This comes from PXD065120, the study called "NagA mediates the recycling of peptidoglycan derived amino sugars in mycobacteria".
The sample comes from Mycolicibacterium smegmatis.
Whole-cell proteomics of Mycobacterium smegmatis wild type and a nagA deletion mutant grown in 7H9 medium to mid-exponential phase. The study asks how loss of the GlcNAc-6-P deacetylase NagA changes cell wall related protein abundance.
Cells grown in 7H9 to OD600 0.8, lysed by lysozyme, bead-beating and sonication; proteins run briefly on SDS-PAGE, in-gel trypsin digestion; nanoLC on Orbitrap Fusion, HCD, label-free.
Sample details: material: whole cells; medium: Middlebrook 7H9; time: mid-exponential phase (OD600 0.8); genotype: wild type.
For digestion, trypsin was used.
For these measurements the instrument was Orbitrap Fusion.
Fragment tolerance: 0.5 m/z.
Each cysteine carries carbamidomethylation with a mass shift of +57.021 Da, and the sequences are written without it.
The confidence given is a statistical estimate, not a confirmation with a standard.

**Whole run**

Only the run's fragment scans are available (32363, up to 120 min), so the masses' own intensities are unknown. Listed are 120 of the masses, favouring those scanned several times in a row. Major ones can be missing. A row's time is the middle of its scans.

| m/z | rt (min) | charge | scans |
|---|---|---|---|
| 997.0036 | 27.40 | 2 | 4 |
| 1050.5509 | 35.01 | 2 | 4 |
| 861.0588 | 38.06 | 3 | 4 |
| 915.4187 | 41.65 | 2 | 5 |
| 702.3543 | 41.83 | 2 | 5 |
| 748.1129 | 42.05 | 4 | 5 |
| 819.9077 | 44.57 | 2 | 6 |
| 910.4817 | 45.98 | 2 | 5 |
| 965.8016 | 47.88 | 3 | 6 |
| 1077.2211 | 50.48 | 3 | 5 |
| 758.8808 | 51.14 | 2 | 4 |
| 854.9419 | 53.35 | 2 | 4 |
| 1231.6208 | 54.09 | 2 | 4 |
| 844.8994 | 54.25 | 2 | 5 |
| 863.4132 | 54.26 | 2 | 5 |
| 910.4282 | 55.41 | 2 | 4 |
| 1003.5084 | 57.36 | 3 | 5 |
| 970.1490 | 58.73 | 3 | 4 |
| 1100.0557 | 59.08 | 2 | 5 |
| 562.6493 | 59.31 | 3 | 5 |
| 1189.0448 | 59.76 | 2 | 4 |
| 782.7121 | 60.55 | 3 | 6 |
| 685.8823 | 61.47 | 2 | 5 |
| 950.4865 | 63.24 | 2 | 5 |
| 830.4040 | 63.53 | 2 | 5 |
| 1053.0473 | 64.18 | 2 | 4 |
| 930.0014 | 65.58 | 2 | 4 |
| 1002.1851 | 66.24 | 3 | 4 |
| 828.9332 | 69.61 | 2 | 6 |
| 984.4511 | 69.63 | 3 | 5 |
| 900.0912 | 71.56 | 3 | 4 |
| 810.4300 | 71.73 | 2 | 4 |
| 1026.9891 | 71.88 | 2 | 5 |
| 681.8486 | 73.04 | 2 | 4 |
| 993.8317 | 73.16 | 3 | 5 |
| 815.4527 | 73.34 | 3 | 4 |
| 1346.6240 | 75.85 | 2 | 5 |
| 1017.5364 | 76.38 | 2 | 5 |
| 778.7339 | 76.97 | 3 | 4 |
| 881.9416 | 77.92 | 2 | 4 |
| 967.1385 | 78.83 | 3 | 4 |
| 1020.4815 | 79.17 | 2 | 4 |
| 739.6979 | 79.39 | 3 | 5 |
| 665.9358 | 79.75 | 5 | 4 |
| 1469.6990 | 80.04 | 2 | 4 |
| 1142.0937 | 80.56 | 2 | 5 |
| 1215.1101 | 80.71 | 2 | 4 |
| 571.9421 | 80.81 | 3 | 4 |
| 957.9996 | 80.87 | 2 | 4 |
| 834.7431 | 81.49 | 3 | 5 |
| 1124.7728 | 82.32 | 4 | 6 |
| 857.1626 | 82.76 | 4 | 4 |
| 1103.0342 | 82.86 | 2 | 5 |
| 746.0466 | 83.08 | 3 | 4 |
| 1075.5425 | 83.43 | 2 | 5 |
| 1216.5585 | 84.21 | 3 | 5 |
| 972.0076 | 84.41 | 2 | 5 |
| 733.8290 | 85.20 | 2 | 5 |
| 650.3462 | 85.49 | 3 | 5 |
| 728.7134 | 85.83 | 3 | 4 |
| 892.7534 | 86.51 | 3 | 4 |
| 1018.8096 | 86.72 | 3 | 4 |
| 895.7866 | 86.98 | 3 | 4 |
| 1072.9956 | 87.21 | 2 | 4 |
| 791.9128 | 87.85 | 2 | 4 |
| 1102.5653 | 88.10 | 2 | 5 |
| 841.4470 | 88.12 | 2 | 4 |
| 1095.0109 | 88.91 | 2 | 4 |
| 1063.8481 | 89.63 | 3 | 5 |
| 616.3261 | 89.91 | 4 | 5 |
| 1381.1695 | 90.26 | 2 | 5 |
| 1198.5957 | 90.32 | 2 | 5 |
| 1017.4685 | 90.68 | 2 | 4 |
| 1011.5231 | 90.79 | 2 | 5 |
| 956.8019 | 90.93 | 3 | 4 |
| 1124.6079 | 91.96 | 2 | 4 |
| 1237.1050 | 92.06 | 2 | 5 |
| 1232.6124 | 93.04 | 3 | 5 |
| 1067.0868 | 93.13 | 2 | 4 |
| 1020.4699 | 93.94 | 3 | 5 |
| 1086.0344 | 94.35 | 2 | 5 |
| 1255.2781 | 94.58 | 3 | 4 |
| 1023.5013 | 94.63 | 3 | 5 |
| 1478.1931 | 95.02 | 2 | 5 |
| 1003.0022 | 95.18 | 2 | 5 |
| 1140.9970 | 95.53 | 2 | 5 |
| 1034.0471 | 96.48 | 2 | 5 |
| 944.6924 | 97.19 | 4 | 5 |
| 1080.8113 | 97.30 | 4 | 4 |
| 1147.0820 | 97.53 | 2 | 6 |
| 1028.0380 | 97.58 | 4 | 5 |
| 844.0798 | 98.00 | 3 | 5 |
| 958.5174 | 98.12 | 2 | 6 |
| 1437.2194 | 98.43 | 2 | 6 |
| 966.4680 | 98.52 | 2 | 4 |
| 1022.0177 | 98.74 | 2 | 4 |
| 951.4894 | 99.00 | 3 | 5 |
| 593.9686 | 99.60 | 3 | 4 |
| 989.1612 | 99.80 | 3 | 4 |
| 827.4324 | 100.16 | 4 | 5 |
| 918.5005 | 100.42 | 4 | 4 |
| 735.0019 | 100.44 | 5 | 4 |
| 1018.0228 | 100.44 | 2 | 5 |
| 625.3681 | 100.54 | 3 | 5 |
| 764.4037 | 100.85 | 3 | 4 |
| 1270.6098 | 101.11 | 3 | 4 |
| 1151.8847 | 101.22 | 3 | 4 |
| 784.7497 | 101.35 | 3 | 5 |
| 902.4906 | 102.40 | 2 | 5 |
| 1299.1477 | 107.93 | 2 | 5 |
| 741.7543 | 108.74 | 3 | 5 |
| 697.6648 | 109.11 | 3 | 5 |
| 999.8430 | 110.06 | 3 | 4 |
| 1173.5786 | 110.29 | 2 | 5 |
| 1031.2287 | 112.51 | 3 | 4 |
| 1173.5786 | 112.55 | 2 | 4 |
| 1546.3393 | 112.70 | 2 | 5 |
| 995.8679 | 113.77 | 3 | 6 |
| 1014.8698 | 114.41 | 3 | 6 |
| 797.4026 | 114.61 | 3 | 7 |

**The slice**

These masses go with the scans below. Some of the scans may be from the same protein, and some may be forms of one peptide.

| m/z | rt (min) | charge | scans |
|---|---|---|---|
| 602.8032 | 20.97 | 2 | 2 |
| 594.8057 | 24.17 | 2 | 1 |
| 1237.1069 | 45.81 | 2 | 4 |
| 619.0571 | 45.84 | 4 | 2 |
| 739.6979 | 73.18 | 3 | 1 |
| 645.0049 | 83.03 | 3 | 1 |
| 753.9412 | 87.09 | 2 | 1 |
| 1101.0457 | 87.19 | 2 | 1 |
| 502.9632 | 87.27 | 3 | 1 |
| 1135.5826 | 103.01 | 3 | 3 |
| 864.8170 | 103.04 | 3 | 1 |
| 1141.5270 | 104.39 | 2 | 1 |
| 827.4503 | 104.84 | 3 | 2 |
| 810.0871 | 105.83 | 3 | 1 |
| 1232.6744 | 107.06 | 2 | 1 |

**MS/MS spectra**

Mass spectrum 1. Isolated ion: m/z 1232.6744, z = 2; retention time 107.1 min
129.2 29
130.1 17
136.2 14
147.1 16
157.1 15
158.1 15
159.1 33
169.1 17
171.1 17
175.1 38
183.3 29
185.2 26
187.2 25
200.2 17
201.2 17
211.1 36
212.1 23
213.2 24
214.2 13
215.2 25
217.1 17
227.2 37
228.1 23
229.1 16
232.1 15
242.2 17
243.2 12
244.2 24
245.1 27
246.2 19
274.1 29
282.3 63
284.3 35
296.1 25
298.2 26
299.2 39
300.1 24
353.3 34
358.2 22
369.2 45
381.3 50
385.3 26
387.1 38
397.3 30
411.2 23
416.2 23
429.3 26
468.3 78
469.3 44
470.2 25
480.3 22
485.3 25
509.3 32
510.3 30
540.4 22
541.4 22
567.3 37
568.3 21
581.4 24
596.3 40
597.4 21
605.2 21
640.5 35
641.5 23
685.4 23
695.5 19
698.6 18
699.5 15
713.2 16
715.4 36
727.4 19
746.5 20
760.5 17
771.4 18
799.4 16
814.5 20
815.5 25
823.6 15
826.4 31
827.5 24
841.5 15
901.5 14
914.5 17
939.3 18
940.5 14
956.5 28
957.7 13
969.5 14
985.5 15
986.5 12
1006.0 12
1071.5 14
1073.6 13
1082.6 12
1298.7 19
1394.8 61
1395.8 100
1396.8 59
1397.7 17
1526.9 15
Rank 1: VSPLAVQMIMPNGAAAVVGLELGAR, probability 99%
Assigned peaks: 175.1: y1 | 246.2: y2 | 416.2: y4 | 715.4: y7 | 814.5: y8 | 1394.8: y15 | 187.2: b2 | 284.3: b3 | 397.3: b4 | 468.3: b5 | 567.3: b6 | 695.5: b7 | 826.4: b8 | 157.1: y1-H2O | 169.1: b2-H2O | 159.1: a2

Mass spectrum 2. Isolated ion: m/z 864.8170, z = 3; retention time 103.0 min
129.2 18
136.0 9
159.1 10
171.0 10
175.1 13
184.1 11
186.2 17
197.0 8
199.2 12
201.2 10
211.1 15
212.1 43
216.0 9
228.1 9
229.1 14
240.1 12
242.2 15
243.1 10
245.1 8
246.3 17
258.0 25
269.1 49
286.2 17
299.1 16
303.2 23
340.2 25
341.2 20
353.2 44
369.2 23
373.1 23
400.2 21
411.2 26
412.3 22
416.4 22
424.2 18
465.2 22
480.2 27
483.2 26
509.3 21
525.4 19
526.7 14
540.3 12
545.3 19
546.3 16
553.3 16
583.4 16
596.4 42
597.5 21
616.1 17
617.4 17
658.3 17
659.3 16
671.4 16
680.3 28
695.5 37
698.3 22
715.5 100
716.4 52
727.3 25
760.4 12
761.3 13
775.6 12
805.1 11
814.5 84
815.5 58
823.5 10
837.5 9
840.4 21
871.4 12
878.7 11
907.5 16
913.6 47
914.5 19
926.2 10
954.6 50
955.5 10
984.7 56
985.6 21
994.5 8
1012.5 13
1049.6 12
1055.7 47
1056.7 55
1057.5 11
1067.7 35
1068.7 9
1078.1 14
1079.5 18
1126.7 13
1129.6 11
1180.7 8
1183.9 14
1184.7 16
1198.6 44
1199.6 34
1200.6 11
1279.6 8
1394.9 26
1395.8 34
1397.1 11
Relative to scan 1, this peptide measures about 128.09 Da heavier. Shared peaks include that scan's y1, y2, y4, y7, y8 and y15. Shifted by that mass: scan 1's b4 to 525.4 (b5 here), b5 to 596.4 (b6 here), b6 to 695.5 (b7 here), b7 to 823.5 (b8 here), b8 to 954.6 (b9 here).
Rank 1: KVSPLAVQMIMPNGAAAVVGLELGAR, probability 99%
Assigned peaks: 175.1: y1 | 246.3: y2 | 303.2: y3 | 416.4: y4 | 545.3: y5 | 658.3: y6 | 715.5: y7 | 814.5: y8 | 913.6: y9 | 984.7: y10 | 1055.7: y11 | 1126.7: y12 | 1394.9: y15 | 525.4: b5 | 596.4: b6 | 695.5: b7 | 823.5: b8 | 954.6: b9 | 1067.7: b10 | 1198.6: b11 | 805.1: b16²⁺ | 840.4: b17²⁺ | 286.2: y3-NH3 | 1049.6: b10-H2O | 1180.7: b11-H2O | 228.1: b2 or y2-H2O | 597.5: b6 iso1 | 716.4: y7 iso1 | 914.5: y9 iso1 | 955.5: b9 iso1 | 985.6: y10 iso1 | 1068.7: b10 iso1 | 1199.6: b11 iso1

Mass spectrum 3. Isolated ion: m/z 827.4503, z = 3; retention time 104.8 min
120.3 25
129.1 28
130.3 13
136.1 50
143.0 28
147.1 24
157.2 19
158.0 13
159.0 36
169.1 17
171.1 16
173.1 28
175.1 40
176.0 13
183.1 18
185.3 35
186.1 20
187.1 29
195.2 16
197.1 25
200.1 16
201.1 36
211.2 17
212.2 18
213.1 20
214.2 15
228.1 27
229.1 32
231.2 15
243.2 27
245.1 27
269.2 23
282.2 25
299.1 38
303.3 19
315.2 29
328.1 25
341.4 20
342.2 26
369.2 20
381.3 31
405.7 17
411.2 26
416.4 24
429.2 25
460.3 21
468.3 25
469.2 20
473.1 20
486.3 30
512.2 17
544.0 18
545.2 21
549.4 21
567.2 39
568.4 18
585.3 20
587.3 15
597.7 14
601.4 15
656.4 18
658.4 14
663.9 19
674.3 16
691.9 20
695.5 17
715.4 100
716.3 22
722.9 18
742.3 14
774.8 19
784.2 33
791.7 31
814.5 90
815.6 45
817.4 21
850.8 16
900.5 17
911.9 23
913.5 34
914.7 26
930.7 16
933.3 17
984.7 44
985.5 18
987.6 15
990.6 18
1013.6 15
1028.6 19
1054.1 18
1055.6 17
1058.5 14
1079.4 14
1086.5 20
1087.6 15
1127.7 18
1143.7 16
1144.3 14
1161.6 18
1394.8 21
Compared with scan 1, this peptide measures about 15.99 Da heavier. Recurring here: that scan's b5, b6, b7, y1, y4, y7, y8 and y15.
Rank 1: VSPLAVQMIM(+15.99)PNGAAAVVGLELGAR, probability 55% / VSPLAVQM(+15.99)IMPNGAAAVVGLELGAR, probability 45%
Same sequence; the site is what is uncertain.
Assigned peaks (best match): 175.1: y1 | 303.3: y3 | 416.4: y4 | 545.2: y5 | 658.4: y6 | 715.4: y7 | 814.5: y8 | 913.5: y9 | 984.7: y10 | 1055.6: y11 | 1394.8: y15 | 187.1: b2 | 468.3: b5 | 567.2: b6 | 695.5: b7 | 1086.5: b10 | 784.2: b16²⁺ | 229.1: y2-NH3 | 169.1: b2-H2O | 159.0: a2 | 369.2: a4 | 1058.5: a10 | 568.4: b6 iso1 | 716.3: y7 iso1 | 815.6: y8 iso1 | 985.5: y10 iso1 | 1087.6: b10 iso1

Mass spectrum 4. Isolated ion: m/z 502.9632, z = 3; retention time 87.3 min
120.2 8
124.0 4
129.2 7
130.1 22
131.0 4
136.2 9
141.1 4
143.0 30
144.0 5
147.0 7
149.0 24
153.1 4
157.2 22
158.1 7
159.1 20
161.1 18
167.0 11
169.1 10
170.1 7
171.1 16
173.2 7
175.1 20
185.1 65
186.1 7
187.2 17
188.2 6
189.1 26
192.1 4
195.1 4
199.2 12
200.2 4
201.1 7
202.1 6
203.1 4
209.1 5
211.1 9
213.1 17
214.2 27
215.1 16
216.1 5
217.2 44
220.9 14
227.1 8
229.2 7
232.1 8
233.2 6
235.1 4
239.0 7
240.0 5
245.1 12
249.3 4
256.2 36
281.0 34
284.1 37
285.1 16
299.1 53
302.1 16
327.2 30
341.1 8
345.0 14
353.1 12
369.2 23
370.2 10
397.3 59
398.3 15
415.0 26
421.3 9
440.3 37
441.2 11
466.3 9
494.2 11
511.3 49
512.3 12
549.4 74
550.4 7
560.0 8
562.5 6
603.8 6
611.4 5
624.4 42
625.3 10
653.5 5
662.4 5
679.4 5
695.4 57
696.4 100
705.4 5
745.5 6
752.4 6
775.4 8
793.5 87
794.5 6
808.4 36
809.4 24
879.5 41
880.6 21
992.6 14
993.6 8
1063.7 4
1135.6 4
Rank 1: STIAAALALALAAHGR, probability 99%
Assigned peaks: 175.1: y1 | 232.1: y2 | 369.2: y3 | 185.1: y3²⁺ | 511.3: y5 | 256.2: y5²⁺ | 624.4: y6 | 695.4: y7 | 808.4: y8 | 879.5: y9 | 992.6: y10 | 1063.7: y11 | 189.1: b2 | 302.1: b3 | 157.2: y1-H2O | 214.2: y2-H2O | 171.1: b2-H2O | 284.1: b3-H2O | 161.1: a2 | 440.3: y4 or y9²⁺ | 512.3: y5 iso1 | 625.3: y6 iso1 | 880.6: y9 iso1 | 993.6: y10 iso1

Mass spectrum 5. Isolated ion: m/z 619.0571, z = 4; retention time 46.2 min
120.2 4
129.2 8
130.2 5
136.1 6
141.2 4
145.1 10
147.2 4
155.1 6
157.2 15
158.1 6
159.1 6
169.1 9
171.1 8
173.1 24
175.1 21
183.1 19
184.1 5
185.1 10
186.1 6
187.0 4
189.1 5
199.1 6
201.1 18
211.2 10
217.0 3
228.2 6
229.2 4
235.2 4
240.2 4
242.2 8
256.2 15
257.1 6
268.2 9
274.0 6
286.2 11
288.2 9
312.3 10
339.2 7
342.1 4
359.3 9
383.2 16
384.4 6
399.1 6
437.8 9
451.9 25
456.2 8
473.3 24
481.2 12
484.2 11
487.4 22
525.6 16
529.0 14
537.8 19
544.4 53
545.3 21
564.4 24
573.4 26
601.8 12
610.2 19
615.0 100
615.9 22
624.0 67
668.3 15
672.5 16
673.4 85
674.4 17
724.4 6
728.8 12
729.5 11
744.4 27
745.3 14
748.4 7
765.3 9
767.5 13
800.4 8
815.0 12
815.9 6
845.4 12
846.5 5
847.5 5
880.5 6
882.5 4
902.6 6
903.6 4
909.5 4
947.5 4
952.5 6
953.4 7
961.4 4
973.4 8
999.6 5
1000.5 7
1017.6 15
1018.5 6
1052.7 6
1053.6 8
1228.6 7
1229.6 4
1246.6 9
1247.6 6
Rank 1: DIDHVNAHATATPIGDTAEANALR, probability 99%
Assigned peaks: 175.1: y1 | 288.2: y2 | 359.3: y3 | 473.3: y4 | 544.4: y5 | 673.4: y6 | 744.4: y7 | 845.4: y8 | 1017.6: y10 | 947.5: y19²⁺ | 481.2: b4 | 765.3: b7 | 383.2: b7²⁺ | 902.6: b8 | 451.9: b8²⁺ | 973.4: b9 | 487.4: b9²⁺ | 537.8: b10²⁺ | 573.4: b11²⁺ | 1246.6: b12 | 624.0: b12²⁺ | 672.5: b13²⁺ | 815.0: b16²⁺ | 157.2: y1-H2O | 999.6: y10-H2O | 1000.5: y10-NH3 | 211.2: b2-H2O | 1228.6: b12-H2O | 201.1: a2 | 545.3: y5 iso1 | 674.4: y6 iso1 | 745.3: y7 iso1 | 846.5: y8 iso1 | 903.6: b8 iso1 | 1018.5: y10 iso1 | 1229.6: b12-H2O iso1 | 1247.6: b12 iso1

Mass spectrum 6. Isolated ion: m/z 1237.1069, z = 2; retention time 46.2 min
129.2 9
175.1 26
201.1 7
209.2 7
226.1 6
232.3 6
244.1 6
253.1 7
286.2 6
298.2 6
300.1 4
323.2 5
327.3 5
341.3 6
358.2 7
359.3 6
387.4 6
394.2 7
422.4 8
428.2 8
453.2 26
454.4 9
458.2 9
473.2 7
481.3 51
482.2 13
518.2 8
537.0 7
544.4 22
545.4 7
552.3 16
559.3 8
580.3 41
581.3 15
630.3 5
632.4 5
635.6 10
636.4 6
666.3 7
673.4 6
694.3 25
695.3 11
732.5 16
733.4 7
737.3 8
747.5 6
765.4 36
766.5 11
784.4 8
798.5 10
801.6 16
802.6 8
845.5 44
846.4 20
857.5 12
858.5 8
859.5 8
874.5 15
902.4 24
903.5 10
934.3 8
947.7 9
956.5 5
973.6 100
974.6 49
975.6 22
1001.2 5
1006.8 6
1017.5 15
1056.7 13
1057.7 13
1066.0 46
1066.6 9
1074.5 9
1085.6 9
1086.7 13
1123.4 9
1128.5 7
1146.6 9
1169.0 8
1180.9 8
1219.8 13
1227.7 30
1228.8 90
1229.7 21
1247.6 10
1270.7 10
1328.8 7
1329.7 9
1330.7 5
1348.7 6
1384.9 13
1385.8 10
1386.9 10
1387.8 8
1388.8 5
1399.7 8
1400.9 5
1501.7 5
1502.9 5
Same neutral mass as scan 5, at another charge and at about the same time. Recurring here: scan 5's y1, y3, y4, y5, y6, y8, y10 and y19²⁺.
Rank 1: DIDHVNAHATATPIGDTAEANALR, probability 99%
Assigned peaks: 175.1: y1 | 359.3: y3 | 473.2: y4 | 544.4: y5 | 673.4: y6 | 845.5: y8 | 1017.5: y10 | 1227.7: y12 | 1328.8: y13 | 1399.7: y14 | 947.7: y19²⁺ | 1066.0: y21²⁺ | 481.3: b4 | 580.3: b5 | 694.3: b6 | 765.4: b7 | 902.4: b8 | 973.6: b9 | 1074.5: b10 | 341.3: y3-H2O | 747.5: b7-H2O | 956.5: b9-NH3 | 1128.5: b11-NH3 | 201.1: a2 | 453.2: a4 | 552.3: a5 | 666.3: a6 | 737.3: a7 | 874.5: a8 | 482.2: b4 iso1 | 545.4: y5 iso1 | 581.3: b5 iso1 | 695.3: b6 iso1 | 766.5: b7 iso1 | 846.4: y8 iso1 | 903.5: b8 iso1 | 974.6: b9 iso1 | 1400.9: y14 iso1

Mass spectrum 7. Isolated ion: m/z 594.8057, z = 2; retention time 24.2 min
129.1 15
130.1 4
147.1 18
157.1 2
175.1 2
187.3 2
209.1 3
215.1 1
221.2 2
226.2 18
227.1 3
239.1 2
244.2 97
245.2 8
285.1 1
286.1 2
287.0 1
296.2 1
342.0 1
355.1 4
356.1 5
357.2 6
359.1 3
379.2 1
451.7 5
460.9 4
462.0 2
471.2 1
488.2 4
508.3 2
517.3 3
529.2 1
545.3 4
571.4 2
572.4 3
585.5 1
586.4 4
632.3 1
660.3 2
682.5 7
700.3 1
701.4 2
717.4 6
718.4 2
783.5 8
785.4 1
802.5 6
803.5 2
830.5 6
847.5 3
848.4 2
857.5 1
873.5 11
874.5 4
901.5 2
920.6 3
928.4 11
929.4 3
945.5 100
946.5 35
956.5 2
Rank 1: RAMETAGLDPK, probability 99%
Assigned peaks: 147.1: y1 | 244.2: y2 | 701.4: y7 | 488.2: b4 | 660.3: b6 | 717.4: b7 | 945.5: b9 | 226.2: y2-H2O | 572.4: b5-NH3 | 928.4: b9-NH3 | 802.5: a8 | 129.1: a1 or y1-H2O | 718.4: b7 iso1 | 929.4: b9-NH3 iso1 | 946.5: b9 iso1

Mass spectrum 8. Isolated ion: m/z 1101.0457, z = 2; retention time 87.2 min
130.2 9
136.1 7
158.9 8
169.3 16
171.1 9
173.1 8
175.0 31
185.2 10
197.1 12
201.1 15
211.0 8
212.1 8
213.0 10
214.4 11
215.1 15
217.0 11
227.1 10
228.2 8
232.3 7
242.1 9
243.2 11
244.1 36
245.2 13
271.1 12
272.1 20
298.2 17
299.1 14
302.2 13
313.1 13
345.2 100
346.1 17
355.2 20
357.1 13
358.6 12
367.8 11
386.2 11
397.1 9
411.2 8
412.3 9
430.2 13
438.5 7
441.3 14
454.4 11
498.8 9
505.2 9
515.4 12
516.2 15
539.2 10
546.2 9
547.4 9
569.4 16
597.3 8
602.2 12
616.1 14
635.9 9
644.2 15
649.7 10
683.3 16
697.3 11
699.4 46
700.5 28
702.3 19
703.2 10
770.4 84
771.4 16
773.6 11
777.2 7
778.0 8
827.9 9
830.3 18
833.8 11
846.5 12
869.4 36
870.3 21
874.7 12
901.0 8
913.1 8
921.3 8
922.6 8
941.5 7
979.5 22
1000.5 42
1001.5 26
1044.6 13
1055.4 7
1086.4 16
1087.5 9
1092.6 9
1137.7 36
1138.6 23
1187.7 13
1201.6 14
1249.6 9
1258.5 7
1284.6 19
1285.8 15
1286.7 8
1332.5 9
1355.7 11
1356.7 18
Rank 1: LMGAGITSDAFHMVAPAADGLR, probability 99%
Assigned peaks: 175.0: y1 | 345.2: y3 | 602.2: y6 | 699.4: y7 | 770.4: y8 | 869.4: y9 | 1000.5: y10 | 1137.7: y11 | 569.4: y11²⁺ | 1284.6: y12 | 1355.7: y13 | 1044.6: y21²⁺ | 245.2: b2 | 302.2: b3 | 430.2: b5 | 846.5: b9 | 1201.6: b12 | 1332.5: b13 | 941.5: y19-H2O²⁺ | 227.1: b2-H2O | 355.2: b4-H2O | 412.3: b5-H2O | 515.4: a6 | 771.4: y8 iso1 | 870.3: y9 iso1 | 1001.5: y10 iso1 | 1138.6: y11 iso1 | 1285.8: y12 iso1

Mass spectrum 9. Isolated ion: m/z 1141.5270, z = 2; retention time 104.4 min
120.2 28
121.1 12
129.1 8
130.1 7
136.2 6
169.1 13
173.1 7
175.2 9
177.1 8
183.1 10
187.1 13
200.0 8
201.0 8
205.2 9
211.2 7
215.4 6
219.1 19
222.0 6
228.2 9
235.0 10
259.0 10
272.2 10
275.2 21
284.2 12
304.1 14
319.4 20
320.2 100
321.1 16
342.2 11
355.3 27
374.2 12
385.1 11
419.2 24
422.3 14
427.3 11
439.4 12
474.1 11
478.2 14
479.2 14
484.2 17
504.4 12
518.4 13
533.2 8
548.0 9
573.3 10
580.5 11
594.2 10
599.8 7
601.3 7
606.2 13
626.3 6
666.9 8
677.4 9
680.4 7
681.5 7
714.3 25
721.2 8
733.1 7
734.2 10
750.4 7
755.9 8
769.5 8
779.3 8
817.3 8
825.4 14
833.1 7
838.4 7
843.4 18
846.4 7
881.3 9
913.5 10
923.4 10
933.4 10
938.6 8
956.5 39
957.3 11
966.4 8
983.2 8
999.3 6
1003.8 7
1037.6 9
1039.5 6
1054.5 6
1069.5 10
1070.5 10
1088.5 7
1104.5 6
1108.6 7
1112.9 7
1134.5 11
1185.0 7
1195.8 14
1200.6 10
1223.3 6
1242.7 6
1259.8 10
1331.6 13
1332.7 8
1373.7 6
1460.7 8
Rank 1: DGFVFGEAGAMMIIETEEHAK, probability 99%
Assigned peaks: 355.3: y3 | 484.2: y4 | 714.3: y6 | 843.4: y7 | 956.5: y8 | 1069.5: y9 | 1200.6: y10 | 1331.6: y11 | 173.1: b2 | 320.2: b3 | 419.2: b4 | 129.1: y1-H2O | 825.4: y7-H2O | 938.6: y8-H2O | 734.2: b7-H2O | 933.4: b10-H2O | 1054.5: a11 | 923.4: a10 or y17-H2O²⁺ | 120.2: immonium F | 957.3: y8 iso1 | 1332.7: y11 iso1

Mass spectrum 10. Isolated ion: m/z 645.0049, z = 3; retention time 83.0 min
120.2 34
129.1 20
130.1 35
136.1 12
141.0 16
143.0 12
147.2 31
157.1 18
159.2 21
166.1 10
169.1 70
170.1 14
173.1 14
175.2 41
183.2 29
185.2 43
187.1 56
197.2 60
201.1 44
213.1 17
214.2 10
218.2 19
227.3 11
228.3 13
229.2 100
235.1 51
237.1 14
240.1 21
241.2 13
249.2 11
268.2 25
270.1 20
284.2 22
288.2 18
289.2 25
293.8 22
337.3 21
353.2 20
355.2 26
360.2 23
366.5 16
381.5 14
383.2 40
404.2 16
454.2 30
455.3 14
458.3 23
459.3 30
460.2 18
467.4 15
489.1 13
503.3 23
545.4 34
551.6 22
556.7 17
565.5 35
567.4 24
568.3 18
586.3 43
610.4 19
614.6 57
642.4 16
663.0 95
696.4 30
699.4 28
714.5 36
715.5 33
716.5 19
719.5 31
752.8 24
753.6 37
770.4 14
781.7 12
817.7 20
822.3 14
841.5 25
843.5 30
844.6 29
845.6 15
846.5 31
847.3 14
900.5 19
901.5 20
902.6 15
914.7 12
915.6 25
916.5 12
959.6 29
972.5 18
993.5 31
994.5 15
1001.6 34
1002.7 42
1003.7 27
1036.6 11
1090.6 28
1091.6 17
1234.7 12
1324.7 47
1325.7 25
Rank 1: LDAPVIPHMGWNVVDAAK, probability 99%
Assigned peaks: 147.2: y1 | 218.2: y2 | 289.2: y3 | 404.2: y4 | 503.3: y5 | 959.6: y9 | 1090.6: y10 | 614.6: y11²⁺ | 1324.7: y12 | 663.0: y12²⁺ | 719.5: y13²⁺ | 817.7: y15²⁺ | 229.2: b2 | 843.5: b8 | 129.1: y1-H2O | 699.4: y7-NH3 | 201.1: a2 | 159.2: immonium W | 1091.6: y10 iso1 | 1325.7: y12 iso1

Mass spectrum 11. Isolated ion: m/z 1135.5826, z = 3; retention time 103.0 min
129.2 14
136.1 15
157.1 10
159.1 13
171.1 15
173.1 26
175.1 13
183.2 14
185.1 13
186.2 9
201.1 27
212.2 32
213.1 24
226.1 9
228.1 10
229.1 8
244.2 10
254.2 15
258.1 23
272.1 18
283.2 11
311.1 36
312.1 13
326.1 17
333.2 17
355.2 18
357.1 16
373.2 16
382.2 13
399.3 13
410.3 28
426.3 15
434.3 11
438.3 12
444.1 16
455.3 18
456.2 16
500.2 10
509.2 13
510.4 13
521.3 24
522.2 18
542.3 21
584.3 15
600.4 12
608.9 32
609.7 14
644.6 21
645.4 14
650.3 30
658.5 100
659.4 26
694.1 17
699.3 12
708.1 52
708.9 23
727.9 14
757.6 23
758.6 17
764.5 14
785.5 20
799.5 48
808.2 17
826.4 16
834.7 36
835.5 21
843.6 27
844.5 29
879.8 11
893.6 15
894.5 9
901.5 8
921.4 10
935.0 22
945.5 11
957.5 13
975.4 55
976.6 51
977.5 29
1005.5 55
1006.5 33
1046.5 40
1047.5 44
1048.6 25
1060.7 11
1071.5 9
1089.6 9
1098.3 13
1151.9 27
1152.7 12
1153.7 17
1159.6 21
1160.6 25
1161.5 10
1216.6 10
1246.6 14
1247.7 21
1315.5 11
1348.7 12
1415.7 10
Rank 1: TRPSTANGGYPNVVVTAVTATTSIAPDIESTWK, probability 99%
Assigned peaks: 333.2: y2 | 434.3: y3 | 521.3: y4 | 650.3: y5 | 382.2: y6²⁺ | 975.4: y8 | 1046.5: y9 | 1159.6: y10 | 1246.6: y11 | 258.1: b2 | 355.2: b3 | 272.1: b5²⁺ | 1005.5: b10 | 1216.6: b12 | 608.9: b12²⁺ | 658.5: b13²⁺ | 708.1: b14²⁺ | 757.6: b15²⁺ | 808.2: b16²⁺ | 843.6: b17²⁺ | 957.5: y8-H2O | 136.1: immonium Y | 159.1: immonium W | 1006.5: b10 iso1

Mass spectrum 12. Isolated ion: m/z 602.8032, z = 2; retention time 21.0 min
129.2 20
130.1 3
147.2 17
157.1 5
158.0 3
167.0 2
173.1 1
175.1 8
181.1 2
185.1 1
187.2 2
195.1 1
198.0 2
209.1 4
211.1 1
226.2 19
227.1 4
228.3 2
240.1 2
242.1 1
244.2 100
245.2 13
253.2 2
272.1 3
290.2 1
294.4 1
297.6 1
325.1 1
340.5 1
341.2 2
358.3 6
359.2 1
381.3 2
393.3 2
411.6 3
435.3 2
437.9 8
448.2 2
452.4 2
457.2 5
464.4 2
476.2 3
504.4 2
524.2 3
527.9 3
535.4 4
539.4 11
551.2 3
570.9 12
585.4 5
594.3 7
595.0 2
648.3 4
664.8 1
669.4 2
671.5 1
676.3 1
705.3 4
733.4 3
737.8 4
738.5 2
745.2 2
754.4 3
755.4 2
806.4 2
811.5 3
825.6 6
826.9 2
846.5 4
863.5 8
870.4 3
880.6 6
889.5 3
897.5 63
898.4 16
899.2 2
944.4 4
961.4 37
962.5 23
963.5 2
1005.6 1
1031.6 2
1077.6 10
Compared with scan 7, the neutral mass is about 15.99 Da heavier. Shared peaks include scan 7's y1 and y2. Shifted by that mass: scan 7's b4 to 504.4, b7 to 733.4, b9 to 961.4.
Rank 1: RAM(+15.99)ETAGLDPK, probability 99%
Assigned peaks: 147.2: y1 | 244.2: y2 | 504.4: b4 | 733.4: b7 | 846.5: b8 | 961.4: b9 | 226.2: y2-H2O | 341.2: y3-H2O | 358.3: b3-NH3 | 944.4: b9-NH3 | 476.2: a4 | 648.3: a6 | 705.3: a7 | 129.2: a1 or y1-H2O | 962.5: b9 iso1

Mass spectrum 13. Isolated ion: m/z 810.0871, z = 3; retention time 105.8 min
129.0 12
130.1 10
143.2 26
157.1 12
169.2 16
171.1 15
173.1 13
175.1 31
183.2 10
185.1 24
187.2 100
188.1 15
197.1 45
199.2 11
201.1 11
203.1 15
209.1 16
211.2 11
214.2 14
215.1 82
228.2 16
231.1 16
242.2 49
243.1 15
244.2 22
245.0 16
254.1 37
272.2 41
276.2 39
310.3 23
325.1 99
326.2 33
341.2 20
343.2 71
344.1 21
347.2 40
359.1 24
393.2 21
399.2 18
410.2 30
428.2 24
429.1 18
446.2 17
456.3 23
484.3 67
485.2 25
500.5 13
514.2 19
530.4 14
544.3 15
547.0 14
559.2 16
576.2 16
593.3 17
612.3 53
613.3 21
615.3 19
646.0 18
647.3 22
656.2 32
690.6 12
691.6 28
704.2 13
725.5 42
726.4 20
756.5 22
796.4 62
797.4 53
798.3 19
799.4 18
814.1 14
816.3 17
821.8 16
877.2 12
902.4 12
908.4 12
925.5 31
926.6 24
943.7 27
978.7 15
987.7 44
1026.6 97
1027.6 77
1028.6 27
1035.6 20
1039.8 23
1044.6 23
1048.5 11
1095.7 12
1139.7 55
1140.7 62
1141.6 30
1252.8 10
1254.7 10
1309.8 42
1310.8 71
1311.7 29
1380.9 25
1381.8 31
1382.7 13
Rank 1: AGITLSDENFAGLLTEAIQHATR, probability 99%
Assigned peaks: 175.1: y1 | 276.2: y2 | 347.2: y3 | 484.3: y4 | 612.3: y5 | 725.5: y6 | 796.4: y7 | 925.5: y8 | 1026.6: y9 | 1139.7: y10 | 1252.8: y11 | 1309.8: y12 | 1380.9: y13 | 821.8: y15²⁺ | 943.7: y17²⁺ | 129.0: b2 | 242.2: b3 | 343.2: b4 | 456.3: b5 | 1048.5: b10 | 157.1: y1-H2O | 214.2: a3 | 485.2: y4 iso1 | 613.3: y5 iso1 | 726.4: y6 iso1 | 1027.6: y9 iso1

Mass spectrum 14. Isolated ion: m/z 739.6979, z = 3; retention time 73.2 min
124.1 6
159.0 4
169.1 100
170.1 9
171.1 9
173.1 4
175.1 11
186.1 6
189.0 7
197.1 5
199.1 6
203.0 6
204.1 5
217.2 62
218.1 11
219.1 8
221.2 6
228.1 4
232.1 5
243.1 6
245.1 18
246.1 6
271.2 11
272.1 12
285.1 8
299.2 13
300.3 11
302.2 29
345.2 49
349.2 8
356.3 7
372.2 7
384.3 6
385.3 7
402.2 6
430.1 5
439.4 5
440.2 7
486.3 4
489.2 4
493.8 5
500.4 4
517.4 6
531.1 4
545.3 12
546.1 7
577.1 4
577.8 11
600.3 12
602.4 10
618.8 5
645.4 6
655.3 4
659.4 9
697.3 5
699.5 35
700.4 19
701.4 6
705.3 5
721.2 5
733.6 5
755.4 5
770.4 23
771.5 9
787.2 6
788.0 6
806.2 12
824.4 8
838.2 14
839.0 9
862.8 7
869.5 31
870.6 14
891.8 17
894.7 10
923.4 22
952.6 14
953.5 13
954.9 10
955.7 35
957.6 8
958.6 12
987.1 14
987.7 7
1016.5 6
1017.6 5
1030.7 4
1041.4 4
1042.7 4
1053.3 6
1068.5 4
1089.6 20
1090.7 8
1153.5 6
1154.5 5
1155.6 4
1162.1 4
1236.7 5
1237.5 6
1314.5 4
Against scan 8, the neutral mass is about 16.00 Da heavier. Shared peaks include scan 8's b3, b5, y1, y3, y6, y7, y8 and y9. Moved by the same mass: that scan's y10 to 1016.5.
Rank 1: LMGAGITSDAFHM(+15.99)VAPAADGLR, probability 99%
Assigned peaks: 175.1: y1 | 345.2: y3 | 173.1: y3²⁺ | 602.4: y6 | 699.5: y7 | 770.4: y8 | 869.5: y9 | 1016.5: y10 | 838.2: y16²⁺ | 894.7: y17²⁺ | 923.4: y18²⁺ | 958.6: y19²⁺ | 987.1: y20²⁺ | 245.1: b2 | 302.2: b3 | 430.1: b5 | 272.1: b6²⁺ | 271.2: y2-NH3 | 217.2: a2 | 402.2: a5 | 700.4: y7 iso1 | 771.5: y8 iso1 | 870.6: y9 iso1

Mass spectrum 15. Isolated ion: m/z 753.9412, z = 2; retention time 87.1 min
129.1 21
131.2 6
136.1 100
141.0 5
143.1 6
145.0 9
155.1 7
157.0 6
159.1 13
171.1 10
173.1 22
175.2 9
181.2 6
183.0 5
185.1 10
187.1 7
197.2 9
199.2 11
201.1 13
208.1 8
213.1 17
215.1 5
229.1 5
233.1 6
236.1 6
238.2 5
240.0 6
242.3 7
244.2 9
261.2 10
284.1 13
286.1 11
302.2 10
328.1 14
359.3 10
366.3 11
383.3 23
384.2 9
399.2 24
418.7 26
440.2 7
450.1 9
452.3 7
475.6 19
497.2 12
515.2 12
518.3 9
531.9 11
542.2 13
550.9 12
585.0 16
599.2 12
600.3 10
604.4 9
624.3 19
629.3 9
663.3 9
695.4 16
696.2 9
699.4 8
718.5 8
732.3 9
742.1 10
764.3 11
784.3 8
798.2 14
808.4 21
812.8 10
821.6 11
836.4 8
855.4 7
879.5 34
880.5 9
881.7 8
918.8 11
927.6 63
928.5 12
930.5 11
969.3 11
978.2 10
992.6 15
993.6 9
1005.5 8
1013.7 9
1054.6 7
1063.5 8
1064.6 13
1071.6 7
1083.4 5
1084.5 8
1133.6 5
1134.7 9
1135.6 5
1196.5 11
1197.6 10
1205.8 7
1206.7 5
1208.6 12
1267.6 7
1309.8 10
Same neutral mass as scan 4, at another charge and at about the same time. Shared peaks include that scan's b3, y1, y6, y7, y8, y9, y10 and y11.
Rank 1: STIAAALALALAAHGR, probability 99%
Assigned peaks: 175.2: y1 | 440.2: y4 | 624.3: y6 | 695.4: y7 | 808.4: y8 | 879.5: y9 | 992.6: y10 | 1063.5: y11 | 1134.7: y12 | 1205.8: y13 | 302.2: b3 | 515.2: b6 | 699.4: b8 | 157.0: y1-H2O | 215.1: y2-NH3 | 171.1: b2-H2O | 284.1: b3-H2O | 497.2: b6-H2O | 855.4: a10 | 696.2: y7 iso1 | 880.5: y9 iso1 | 993.6: y10 iso1 | 1135.6: y12 iso1 | 1206.7: y13 iso1

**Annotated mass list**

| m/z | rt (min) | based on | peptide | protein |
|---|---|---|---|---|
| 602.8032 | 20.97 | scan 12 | RAM(+15.99)ETAGLDPK | kasA |
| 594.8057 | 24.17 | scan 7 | RAMETAGLDPK | kasA |
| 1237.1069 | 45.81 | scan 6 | DIDHVNAHATATPIGDTAEANALR | kasA |
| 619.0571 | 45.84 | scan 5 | DIDHVNAHATATPIGDTAEANALR | kasA |
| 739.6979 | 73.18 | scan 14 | LMGAGITSDAFHM(+15.99)VAPAADGLR | kasA |
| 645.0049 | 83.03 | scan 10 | LDAPVIPHMGWNVVDAAK | hisH |
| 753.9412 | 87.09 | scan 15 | STIAAALALALAAHGR | Anion-transporting ATPase (I7FME3) |
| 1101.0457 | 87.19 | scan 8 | LMGAGITSDAFHMVAPAADGLR | kasA |
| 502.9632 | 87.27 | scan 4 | STIAAALALALAAHGR | Anion-transporting ATPase (I7FME3) |
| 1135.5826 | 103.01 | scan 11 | TRPSTANGGYPNVVVTAVTATTSIAPDIESTWK | kasA |
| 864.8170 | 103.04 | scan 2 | KVSPLAVQMIMPNGAAAVVGLELGAR | kasA |
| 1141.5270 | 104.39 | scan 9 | DGFVFGEAGAMMIIETEEHAK | kasA |
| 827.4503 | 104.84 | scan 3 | VSPLAVQMIM(+15.99)PNGAAAVVGLELGAR (site uncertain) | kasA |
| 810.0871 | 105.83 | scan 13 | AGITLSDENFAGLLTEAIQHATR | Anion-transporting ATPase (I7FME3) |
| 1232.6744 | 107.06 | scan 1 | VSPLAVQMIMPNGAAAVVGLELGAR | kasA |

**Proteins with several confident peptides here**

- Scans 1, 2, 3, 5, 6, 7, 8, 9, 11, 12 and 14: 7 peptides of 3-oxoacyl-(Acyl-carrier-protein) synthase 1 KasA (kasA, I7FPP0). These scans cover residues 2-34, 136-161, 235-255, 265-286 and 293-327 of its 416 residues.
- Scans 4, 13 and 15: 2 peptides of Anion-transporting ATPase (MSMEI_6033, I7FME3). These scans cover residues 34-49 and 276-298 of its 344 residues.